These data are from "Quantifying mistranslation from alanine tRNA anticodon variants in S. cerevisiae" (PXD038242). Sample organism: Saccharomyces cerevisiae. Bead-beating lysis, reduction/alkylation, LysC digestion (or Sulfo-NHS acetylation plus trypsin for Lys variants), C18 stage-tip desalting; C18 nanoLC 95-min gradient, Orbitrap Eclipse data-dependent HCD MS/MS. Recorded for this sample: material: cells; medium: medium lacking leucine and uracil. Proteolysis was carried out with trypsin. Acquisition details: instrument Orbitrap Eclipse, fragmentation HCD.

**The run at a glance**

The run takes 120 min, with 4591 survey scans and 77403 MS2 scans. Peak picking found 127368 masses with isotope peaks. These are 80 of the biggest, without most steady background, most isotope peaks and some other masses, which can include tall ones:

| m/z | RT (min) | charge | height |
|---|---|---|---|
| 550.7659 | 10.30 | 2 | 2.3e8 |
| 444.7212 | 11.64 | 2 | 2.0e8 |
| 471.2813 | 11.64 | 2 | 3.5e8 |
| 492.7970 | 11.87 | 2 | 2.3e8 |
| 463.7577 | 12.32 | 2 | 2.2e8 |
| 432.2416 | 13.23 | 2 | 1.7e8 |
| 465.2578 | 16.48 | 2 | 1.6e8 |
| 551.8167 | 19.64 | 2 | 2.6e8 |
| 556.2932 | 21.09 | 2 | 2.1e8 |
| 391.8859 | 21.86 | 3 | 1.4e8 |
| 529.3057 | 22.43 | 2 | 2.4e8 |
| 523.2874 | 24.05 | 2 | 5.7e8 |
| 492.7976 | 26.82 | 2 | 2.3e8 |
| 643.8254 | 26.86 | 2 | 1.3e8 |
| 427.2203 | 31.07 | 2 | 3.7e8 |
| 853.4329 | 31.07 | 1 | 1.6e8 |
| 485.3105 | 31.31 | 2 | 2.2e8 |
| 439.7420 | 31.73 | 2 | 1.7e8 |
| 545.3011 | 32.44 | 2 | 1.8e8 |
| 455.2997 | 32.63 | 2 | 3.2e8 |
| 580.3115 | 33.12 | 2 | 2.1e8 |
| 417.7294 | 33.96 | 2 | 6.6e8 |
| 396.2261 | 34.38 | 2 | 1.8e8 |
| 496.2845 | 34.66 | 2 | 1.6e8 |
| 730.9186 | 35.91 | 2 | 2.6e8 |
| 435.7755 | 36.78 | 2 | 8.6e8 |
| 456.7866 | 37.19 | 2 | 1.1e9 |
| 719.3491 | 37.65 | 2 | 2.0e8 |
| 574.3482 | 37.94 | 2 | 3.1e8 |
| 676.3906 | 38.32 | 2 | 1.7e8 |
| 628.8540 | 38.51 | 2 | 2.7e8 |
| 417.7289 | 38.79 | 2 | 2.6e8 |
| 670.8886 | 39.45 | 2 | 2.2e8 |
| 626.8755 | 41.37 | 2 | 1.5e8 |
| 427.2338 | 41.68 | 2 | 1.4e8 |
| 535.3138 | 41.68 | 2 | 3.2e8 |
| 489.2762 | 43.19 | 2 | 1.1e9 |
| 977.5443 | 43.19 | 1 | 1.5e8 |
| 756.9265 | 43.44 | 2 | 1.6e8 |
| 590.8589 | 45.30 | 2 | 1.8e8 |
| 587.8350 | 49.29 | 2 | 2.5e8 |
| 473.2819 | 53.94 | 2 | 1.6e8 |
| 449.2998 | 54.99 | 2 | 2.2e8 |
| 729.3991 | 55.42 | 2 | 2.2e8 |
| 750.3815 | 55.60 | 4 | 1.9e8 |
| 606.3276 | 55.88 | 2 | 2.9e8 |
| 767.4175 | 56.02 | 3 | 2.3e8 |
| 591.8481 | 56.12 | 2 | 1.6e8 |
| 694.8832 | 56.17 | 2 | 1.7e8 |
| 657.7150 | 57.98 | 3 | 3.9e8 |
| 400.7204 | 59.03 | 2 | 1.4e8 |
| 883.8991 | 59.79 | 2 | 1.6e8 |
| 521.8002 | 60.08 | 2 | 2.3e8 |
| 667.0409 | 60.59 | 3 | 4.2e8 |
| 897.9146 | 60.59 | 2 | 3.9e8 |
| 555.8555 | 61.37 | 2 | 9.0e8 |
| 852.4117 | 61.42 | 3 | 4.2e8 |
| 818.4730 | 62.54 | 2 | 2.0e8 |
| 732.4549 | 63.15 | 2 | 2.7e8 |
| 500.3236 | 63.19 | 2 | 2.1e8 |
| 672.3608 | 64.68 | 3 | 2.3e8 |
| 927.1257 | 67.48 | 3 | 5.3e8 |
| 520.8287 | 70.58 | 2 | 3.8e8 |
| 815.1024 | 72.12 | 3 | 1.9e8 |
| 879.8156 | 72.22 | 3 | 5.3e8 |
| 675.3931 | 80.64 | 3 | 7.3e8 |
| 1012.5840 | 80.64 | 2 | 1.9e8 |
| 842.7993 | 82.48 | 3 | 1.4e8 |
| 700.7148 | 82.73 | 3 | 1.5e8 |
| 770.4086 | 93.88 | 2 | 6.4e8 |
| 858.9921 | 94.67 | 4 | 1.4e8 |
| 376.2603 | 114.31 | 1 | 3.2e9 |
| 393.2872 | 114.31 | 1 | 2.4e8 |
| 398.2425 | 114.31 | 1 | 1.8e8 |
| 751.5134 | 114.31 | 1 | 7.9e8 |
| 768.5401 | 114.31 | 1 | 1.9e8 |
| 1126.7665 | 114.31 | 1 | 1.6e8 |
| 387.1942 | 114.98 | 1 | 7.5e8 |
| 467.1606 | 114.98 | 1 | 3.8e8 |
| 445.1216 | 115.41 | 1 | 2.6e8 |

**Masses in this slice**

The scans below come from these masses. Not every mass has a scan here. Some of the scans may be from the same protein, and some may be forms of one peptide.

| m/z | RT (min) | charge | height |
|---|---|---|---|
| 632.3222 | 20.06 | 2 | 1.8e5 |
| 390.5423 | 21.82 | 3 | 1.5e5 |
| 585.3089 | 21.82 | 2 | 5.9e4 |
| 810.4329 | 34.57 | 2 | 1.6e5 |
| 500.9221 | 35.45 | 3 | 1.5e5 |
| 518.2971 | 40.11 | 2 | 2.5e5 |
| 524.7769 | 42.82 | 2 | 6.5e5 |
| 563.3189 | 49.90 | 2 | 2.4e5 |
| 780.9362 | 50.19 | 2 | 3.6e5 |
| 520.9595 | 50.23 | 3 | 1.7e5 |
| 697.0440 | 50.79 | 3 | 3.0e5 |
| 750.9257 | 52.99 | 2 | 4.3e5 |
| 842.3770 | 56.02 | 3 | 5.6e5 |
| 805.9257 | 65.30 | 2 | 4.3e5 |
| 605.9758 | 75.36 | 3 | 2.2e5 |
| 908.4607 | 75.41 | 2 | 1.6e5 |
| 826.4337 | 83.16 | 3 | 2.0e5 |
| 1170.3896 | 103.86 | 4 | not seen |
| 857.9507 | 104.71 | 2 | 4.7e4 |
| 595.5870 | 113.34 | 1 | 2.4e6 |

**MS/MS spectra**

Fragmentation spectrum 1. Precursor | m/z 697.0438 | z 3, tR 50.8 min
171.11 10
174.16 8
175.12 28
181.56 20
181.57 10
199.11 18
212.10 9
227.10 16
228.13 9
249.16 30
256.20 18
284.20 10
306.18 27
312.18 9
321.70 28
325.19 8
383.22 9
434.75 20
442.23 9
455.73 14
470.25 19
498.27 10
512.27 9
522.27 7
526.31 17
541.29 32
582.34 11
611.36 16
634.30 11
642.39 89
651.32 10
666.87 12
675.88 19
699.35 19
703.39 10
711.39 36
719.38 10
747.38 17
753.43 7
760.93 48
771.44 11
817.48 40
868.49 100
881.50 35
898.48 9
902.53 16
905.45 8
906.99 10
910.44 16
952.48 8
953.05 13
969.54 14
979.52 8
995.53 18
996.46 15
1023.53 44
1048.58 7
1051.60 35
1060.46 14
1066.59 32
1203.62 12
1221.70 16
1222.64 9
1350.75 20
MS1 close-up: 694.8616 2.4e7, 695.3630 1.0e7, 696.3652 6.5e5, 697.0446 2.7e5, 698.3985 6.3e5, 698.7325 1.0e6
Interpretation: YLK[Acetyl]DHPNLPTPEPK[Acetyl]ISR
Conf.: probable, 90%
Fragment matches: {"int(PT-CO)": 171.11, "y1": 175.12, "int(PT)": 199.11, "int(PN)": 212.10, "int(PE)": 227.10, "int(NL)": 228.13, "a2": 249.16, "int(LK[Acetyl]-CO)": 256.20, "int(LK[Acetyl])": 284.20, "y5(2+)": 321.70, "int(PNL)": 325.19, "y7(2+)": 434.75, "b7(2+)": 455.73, "b8(2+)": 512.27, "y5": 642.39, "b5": 699.35, "y6-H2O": 753.43, "y6": 771.44, "y7": 868.49, "y15(2+)": 906.99, "b7": 910.44, "y8": 969.54, "a8": 995.53, "b8": 1023.53, "y9-H2O": 1048.58, "y9": 1066.59, "b10-H2O": 1203.62}

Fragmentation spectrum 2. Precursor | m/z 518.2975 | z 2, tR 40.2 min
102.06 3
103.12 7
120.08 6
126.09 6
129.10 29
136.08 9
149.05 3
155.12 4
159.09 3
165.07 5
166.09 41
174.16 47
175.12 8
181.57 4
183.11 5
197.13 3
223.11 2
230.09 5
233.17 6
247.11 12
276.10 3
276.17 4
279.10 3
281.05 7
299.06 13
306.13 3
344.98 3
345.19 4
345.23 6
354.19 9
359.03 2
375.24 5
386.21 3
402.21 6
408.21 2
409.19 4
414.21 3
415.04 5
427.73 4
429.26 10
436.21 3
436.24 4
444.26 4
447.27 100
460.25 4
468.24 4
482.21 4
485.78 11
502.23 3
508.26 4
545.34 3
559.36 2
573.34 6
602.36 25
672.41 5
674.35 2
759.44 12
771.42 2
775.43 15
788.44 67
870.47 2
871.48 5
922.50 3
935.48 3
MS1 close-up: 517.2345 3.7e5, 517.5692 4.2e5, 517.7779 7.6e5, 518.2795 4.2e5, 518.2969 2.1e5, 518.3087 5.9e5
Interpretation: LYDVLGVTR
Conf.: favoured, 80%
Fragment matches: {"immonium Y": 136.08, "y1": 175.12, "y2": 276.17, "y3": 375.24, "y5": 545.34, "y7": 759.44, "y8": 922.50}

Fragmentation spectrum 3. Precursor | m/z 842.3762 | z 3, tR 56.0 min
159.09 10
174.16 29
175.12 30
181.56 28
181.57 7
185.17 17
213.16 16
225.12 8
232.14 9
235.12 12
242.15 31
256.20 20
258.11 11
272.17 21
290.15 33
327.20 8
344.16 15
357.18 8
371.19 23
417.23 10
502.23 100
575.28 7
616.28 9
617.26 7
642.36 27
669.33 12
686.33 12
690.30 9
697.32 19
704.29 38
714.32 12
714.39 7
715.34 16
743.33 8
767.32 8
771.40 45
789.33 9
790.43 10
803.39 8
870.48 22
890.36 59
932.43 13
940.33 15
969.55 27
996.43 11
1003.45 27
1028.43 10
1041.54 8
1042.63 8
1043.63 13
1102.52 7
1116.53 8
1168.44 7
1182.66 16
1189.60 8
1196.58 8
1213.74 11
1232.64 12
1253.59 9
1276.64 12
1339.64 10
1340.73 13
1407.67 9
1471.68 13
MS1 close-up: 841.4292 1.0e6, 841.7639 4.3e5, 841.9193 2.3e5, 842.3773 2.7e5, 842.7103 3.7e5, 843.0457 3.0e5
Interpretation: IQEVPHEGPM[Oxidation]C[Carbamidomethyl]DLLWSDPDDR
Conf.: secure, 99%
Fragment matches: {"immonium W": 159.09, "y1": 175.12, "b2-NH3": 225.12, "b2": 242.15, "y2": 290.15, "int(QEV)": 357.18, "b3": 371.19, "y4": 502.23, "y10(2+)": 616.28, "y5": 617.26, "y6": 704.29, "y7": 890.36, "y17-CH4SO(2+)": 996.43, "y8": 1003.45, "y17(2+)": 1028.43, "y9": 1116.53}

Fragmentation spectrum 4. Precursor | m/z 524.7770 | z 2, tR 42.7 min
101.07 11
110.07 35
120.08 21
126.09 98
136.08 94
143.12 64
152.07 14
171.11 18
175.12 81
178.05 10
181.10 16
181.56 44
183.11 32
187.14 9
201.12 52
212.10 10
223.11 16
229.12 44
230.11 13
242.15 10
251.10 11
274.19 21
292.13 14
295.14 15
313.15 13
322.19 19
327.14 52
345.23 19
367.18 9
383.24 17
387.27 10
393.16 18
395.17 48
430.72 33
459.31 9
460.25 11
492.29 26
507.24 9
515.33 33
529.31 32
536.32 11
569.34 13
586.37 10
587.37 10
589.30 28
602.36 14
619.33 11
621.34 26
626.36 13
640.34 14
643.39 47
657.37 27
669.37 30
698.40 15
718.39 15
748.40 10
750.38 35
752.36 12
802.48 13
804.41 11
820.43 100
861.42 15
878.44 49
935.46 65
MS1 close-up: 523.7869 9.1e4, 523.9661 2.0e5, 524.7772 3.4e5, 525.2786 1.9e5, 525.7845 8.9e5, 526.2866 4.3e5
Interpretation: GIQEEGIFR
Conf.: probable, 95%
Fragment matches: {"immonium Q": 101.07, "immonium F": 120.08, "a2": 143.12, "b2": 171.11, "y1": 175.12, "y2": 322.19, "y7-H2O(2+)": 430.72, "y4": 492.29, "y5": 621.34, "y6": 750.38, "y7-NH3": 861.42, "y7": 878.44}

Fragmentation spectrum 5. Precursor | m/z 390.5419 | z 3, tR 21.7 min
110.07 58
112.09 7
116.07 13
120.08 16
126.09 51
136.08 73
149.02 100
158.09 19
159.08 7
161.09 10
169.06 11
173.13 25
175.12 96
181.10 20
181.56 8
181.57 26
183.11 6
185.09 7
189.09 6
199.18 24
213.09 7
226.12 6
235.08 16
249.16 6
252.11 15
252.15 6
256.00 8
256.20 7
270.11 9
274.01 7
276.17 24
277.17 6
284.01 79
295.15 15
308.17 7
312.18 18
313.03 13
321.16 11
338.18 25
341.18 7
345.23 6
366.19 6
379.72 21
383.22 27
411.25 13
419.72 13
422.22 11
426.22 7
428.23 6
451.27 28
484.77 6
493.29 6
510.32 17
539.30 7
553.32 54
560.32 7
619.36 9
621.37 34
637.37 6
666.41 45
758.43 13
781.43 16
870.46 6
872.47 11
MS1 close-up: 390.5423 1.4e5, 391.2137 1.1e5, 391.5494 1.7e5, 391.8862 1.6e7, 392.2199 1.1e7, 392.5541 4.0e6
Interpretation: YQPDGVVVHR
Conf.: secure, 99%
Fragment matches: {"immonium H": 110.07, "immonium R-NH3": 112.09, "immonium Y": 136.08, "y1-NH3": 158.09, "y1": 175.12, "int(PDG)": 270.11, "y2-NH3": 295.15, "y2": 312.18, "y3": 411.25, "y4-NH3": 493.29, "y4": 510.32, "y6": 666.41, "y7": 781.43}

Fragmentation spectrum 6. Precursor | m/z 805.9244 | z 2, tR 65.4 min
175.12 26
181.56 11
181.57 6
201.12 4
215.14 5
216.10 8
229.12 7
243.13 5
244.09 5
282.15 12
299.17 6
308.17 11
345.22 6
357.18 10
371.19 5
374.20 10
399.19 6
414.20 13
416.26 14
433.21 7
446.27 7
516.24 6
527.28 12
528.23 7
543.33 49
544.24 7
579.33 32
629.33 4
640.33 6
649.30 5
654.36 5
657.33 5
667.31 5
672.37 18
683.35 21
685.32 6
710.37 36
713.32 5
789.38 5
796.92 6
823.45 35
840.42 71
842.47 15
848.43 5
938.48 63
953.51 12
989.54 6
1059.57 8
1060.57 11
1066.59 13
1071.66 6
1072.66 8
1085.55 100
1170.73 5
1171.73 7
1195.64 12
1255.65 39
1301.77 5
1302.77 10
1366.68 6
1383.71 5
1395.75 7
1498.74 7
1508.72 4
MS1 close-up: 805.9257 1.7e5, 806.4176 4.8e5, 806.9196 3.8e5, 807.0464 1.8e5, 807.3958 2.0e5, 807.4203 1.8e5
Interpretation: QSSIELIPNLPEDR
Conf.: secure, 99%
Fragment matches: {"y1": 175.12, "b2": 216.10, "b4-NH3": 399.19, "y4": 516.24, "b5-NH3": 528.23, "y5": 629.33, "b6-H2O": 640.33, "parent-H2O(2+)": 796.92, "y7": 840.42, "y8": 953.51, "y9": 1066.59, "y10": 1195.64, "y12": 1395.75}

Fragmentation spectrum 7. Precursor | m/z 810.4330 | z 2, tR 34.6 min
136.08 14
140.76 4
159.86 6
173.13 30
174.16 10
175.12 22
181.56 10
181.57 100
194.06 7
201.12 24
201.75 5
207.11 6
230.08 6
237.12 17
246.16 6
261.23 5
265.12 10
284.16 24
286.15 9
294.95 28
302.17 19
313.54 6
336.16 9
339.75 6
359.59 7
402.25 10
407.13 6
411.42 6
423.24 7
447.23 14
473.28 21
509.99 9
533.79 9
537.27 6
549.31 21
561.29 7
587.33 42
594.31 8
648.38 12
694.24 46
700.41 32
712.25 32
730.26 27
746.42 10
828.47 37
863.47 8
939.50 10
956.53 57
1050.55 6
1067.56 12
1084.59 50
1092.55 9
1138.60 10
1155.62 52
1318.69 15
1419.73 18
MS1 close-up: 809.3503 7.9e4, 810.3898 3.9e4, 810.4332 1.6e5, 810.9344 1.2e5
Interpretation: SLTYAQQQLNK[Acetyl]QR
Conf.: secure, 99%
Fragment matches: {"immonium Y": 136.08, "a2": 173.13, "y1": 175.12, "b2": 201.12, "int(TY-CO)": 237.12, "int(TY)": 265.12, "b3-H2O": 284.16, "y2-NH3": 286.15, "b3": 302.17, "int(TYA)": 336.16, "b4-H2O": 447.23, "y3": 473.28, "y4": 587.33, "y5": 700.41, "y6": 828.47, "y7-NH3": 939.50, "y7": 956.53, "y8-NH3": 1067.56, "y8": 1084.59, "y9-NH3": 1138.60, "y9": 1155.62, "y10": 1318.69, "y11": 1419.73}

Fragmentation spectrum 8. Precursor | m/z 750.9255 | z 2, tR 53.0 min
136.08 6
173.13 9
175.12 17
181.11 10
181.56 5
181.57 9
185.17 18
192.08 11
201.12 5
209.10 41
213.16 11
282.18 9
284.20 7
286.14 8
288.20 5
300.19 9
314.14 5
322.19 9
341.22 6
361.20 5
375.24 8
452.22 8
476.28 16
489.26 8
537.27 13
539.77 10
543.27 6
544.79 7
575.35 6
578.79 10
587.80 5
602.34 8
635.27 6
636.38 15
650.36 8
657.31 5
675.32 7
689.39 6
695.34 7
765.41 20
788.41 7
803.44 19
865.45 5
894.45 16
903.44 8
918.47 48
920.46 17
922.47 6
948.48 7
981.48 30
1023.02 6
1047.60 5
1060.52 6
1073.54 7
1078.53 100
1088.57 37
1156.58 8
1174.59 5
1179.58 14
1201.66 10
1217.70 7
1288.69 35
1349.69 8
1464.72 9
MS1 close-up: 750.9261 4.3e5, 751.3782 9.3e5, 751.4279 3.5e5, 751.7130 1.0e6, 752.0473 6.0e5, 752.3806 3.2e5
Interpretation: VLSLK[Acetyl]DNNVTSIR
Conf.: secure, 99%
Fragment matches: {"y1": 175.12, "a2": 185.17, "b2": 213.16, "b3-H2O": 282.18, "y2": 288.20, "b3": 300.19, "y3": 375.24, "y4": 476.28, "y9(2+)": 544.79, "y5": 575.35, "y6": 689.39, "y7": 803.44, "y8": 918.47, "y9": 1088.57, "y10": 1201.66, "y11": 1288.69}

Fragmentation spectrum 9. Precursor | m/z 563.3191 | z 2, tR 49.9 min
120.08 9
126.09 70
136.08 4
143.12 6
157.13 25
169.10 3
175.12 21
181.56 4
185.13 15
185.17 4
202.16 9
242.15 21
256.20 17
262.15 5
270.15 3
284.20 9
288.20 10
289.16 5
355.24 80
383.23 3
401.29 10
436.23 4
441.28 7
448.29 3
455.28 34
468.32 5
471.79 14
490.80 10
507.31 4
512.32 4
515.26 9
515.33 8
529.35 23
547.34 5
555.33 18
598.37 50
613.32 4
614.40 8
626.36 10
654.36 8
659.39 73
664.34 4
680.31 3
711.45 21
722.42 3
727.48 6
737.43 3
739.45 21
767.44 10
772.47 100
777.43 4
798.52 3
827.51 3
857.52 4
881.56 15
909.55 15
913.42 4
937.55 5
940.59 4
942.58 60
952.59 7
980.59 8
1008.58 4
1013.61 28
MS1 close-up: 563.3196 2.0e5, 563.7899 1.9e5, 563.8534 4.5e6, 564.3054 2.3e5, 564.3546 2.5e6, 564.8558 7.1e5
Interpretation: DDPALVGK[Acetyl]LR
Conf.: probable, 90%
Fragment matches: {"immonium K(ac)-NH3": 126.09, "immonium K(ac)": 143.12, "y1": 175.12, "y2": 288.20, "y3-NH3": 441.28, "y8(2+)": 448.29, "y4": 515.33, "y5": 614.40, "y6": 727.48, "y7": 798.52}

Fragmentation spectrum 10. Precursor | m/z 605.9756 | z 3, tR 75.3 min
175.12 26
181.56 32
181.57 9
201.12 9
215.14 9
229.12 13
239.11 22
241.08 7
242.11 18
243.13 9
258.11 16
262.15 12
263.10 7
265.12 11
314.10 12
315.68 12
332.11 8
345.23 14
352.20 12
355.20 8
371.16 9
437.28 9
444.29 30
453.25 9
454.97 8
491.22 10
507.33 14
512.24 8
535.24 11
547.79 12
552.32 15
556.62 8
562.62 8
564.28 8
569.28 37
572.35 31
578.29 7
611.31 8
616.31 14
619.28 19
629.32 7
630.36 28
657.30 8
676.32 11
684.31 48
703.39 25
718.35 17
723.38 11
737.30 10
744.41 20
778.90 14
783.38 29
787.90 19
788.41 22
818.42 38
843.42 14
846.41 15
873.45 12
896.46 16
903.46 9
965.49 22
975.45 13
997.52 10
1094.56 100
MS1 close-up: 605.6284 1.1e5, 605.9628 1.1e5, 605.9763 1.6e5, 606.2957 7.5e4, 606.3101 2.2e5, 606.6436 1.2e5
Interpretation: EASLEVVLEQVQNDSR
Conf.: probable, 90%
Fragment matches: {"y1": 175.12, "y2": 262.15, "y4": 491.22, "b5-H2O": 512.24, "b6-H2O": 611.31, "y5": 619.28, "b6": 629.32, "y6": 718.35, "y7": 846.41, "y8": 975.45}

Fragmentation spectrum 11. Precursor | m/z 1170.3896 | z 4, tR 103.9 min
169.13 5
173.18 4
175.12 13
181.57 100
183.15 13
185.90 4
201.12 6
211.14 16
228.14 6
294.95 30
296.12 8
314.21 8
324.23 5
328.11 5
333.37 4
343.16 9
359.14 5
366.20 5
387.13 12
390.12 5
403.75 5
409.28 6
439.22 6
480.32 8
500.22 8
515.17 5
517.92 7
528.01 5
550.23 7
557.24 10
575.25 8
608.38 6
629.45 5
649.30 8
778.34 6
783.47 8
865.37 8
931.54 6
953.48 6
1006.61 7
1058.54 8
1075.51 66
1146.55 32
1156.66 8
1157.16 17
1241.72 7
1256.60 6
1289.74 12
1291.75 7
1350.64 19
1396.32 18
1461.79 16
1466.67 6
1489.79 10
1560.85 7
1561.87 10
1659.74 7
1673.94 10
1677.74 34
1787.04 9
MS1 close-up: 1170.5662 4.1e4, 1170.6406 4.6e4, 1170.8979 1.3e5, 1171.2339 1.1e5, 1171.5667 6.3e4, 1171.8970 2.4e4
Interpretation: unknown

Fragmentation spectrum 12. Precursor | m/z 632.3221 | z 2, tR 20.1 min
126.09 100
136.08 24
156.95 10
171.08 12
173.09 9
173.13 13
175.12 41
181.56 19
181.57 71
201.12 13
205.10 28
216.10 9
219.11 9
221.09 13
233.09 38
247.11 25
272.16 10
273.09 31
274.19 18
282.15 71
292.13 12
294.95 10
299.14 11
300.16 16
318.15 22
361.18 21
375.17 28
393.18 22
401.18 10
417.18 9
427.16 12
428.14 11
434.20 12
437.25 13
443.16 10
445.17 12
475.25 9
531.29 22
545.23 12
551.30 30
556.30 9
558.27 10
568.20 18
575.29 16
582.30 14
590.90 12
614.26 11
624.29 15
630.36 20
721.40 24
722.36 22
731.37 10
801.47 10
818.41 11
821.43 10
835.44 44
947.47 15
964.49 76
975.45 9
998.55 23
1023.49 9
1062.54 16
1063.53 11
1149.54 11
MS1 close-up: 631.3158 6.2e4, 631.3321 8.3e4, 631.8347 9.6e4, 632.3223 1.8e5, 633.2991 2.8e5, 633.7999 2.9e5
Interpretation: EK[Acetyl]ENK[Acetyl]NYVR
Conf.: probable, 90%
Fragment matches: {"immonium K(ac)-NH3": 126.09, "immonium Y": 136.08, "y1": 175.12, "a2": 272.16, "y2": 274.19, "b2-H2O": 282.15, "b2": 300.16, "y3": 437.25, "y4": 551.30, "y5": 721.40, "y6-NH3": 818.41, "y6": 835.44, "y7-NH3": 947.47, "y7": 964.49}

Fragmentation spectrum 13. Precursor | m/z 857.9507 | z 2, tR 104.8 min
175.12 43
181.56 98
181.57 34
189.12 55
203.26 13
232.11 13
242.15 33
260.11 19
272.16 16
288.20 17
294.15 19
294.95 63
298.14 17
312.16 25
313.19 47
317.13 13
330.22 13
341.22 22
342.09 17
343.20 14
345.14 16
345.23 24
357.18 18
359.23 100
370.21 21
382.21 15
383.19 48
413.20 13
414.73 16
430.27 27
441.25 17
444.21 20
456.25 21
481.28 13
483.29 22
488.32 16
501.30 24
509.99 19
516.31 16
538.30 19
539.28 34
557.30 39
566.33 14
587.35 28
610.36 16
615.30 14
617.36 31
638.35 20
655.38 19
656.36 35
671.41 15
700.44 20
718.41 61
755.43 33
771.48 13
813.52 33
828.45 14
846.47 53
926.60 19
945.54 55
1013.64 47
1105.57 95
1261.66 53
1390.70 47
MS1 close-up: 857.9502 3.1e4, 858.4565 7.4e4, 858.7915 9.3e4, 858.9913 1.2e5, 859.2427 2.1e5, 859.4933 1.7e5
Interpretation: DNEDDLSILIAIIDR
Conf.: probable, 90%
Fragment matches: {"y1": 175.12, "b3-NH3": 342.09, "y4": 516.31, "y5": 587.35, "y6": 700.44, "y7": 813.52, "y8": 926.60, "y9": 1013.64}

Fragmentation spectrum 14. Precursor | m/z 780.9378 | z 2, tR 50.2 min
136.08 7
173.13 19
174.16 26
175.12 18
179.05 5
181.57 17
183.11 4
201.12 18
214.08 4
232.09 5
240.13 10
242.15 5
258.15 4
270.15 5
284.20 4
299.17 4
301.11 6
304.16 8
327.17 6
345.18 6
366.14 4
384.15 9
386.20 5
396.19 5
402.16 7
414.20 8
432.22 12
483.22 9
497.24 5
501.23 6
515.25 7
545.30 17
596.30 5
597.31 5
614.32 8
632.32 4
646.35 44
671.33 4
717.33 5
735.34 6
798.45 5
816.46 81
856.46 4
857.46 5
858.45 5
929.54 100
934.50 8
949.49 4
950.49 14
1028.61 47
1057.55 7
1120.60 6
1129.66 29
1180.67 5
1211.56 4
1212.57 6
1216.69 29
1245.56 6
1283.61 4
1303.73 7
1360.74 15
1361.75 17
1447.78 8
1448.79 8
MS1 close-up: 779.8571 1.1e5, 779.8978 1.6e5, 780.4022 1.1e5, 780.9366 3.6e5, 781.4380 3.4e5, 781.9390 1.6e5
Interpretation: LSGSSTVIK[Acetyl]TLQER
Conf.: secure, 99%
Fragment matches: {"a2": 173.13, "y1": 175.12, "b2-H2O": 183.11, "b2": 201.12, "int(SGS-H2O)": 214.08, "int(SGS)": 232.09, "b3-H2O": 240.13, "int(LQ)": 242.15, "b3": 258.15, "int(IK[Acetyl])": 284.20, "y2": 304.16, "b4-H2O": 327.17, "b4": 345.18, "b5-H2O": 414.20, "y3": 432.22, "b6-H2O": 515.25, "y4": 545.30, "b7-H2O": 614.32, "b7": 632.32, "y5": 646.35, "y6-H2O": 798.45, "y6": 816.46, "y7": 929.54, "y8": 1028.61, "b11": 1129.66, "y10": 1216.69, "y11": 1303.73, "y12": 1360.74, "y12 13C": 1361.75, "y13": 1447.78, "y13 13C": 1448.79}

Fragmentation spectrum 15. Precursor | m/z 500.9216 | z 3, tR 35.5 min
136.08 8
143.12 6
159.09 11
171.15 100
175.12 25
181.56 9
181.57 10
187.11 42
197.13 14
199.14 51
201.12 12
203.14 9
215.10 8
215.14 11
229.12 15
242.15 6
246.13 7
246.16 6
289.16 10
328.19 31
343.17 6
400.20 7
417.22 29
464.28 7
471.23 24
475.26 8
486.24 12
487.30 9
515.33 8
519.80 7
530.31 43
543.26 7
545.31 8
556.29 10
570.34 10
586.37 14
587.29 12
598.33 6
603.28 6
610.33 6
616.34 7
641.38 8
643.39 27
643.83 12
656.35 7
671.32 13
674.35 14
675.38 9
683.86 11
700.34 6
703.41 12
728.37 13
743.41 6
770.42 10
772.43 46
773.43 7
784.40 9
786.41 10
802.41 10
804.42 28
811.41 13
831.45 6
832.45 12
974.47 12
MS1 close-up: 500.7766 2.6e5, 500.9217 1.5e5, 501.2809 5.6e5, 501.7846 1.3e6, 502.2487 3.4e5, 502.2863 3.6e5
Interpretation: DVLAQYHEAK[Acetyl]ER
Conf.: secure, 99%
Fragment matches: {"immonium Y": 136.08, "immonium K(ac)": 143.12, "y1": 175.12, "a2": 187.11, "b2": 215.10, "b3": 328.19, "y8-NH3(2+)": 543.26, "y4": 545.31, "y9(2+)": 587.29, "y10(2+)": 643.83, "y5": 674.35, "y6": 811.41, "y7": 974.47}

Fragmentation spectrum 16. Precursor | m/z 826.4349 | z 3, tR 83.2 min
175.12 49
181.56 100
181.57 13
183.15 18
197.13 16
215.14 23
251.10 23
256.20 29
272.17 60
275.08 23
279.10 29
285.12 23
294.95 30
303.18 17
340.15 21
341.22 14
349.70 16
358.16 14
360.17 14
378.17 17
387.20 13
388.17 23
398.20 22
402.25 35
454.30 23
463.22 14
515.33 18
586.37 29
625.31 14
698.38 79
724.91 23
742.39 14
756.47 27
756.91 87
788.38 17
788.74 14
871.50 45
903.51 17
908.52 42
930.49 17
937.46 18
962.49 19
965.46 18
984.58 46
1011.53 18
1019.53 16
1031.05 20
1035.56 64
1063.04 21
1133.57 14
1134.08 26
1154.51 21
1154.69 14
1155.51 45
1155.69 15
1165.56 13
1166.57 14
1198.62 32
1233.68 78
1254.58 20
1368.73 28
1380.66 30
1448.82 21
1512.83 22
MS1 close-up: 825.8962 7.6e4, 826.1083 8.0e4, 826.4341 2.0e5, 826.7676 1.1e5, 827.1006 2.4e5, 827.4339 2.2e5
Interpretation: ELDVYMK[Acetyl]SHVPDLPLPTLPDR
Conf.: probable, 90%
Fragment matches: {"y1": 175.12, "a2": 215.14, "b3-H2O": 340.15, "y6(2+)": 349.70, "b3": 358.16, "y3": 387.20, "y6": 698.38, "y8": 908.52, "y11": 1233.68}

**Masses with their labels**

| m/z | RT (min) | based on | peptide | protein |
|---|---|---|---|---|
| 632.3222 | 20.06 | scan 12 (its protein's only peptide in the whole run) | EK[Acetyl]ENK[Acetyl]NYVR | PPN2 (rests on one peptide) |
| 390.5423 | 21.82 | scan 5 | YQPDGVVVHR | SNF6 |
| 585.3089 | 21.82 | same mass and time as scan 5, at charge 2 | YQPDGVVVHR | SNF6 |
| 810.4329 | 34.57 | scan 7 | SLTYAQQQLNK[Acetyl]QR | SNF6 |
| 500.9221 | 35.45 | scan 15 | DVLAQYHEAK[Acetyl]ER | SNF6 |
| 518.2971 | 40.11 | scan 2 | LYDVLGVTR (uncertain) | - |
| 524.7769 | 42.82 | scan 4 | GIQEEGIFR | BEM3 |
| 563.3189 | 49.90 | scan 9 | DDPALVGK[Acetyl]LR | SNF6 |
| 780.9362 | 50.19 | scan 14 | LSGSSTVIK[Acetyl]TLQER | BEM3 |
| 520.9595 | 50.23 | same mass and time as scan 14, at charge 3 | LSGSSTVIK[Acetyl]TLQER | BEM3 |
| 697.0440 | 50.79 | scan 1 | YLK[Acetyl]DHPNLPTPEPK[Acetyl]ISR | SOG2 |
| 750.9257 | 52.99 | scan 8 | VLSLK[Acetyl]DNNVTSIR | SOG2 |
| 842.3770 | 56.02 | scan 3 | IQEVPHEGPM[Oxidation]C[Carbamidomethyl]DLLWSDPDDR | PPH21 (or a close relative) |
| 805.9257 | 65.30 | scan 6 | QSSIELIPNLPEDR | BEM3 |
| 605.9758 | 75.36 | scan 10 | EASLEVVLEQVQNDSR | BEM3 |
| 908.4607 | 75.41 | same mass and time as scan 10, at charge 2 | EASLEVVLEQVQNDSR | BEM3 |
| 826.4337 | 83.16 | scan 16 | ELDVYMK[Acetyl]SHVPDLPLPTLPDR | BEM3 |
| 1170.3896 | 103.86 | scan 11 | unlabelled | - |
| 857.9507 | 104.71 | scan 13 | DNEDDLSILIAIIDR | BEM3 |
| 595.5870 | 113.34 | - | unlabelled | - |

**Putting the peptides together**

- Scans 1 and 8: 2 peptides of Leucine-rich repeat-containing protein SOG2 (SOG2, Q08817). These scans cover residues 141-153 and 205-221 of its 791 residues.
- Scans 4, 6, 10, 13, 14 and 16: 6 peptides of GTPase-activating protein BEM3 (BEM3, P32873). These scans cover residues 85-100, 526-540, 558-578, 683-696 and 942-964 of its 1128 residues.
- Scans 5, 7, 9 and 15: 4 peptides of Transcription regulatory protein SNF6 (SNF6, P18888). These scans cover residues 65-77, 199-218 and 235-246 of its 332 residues.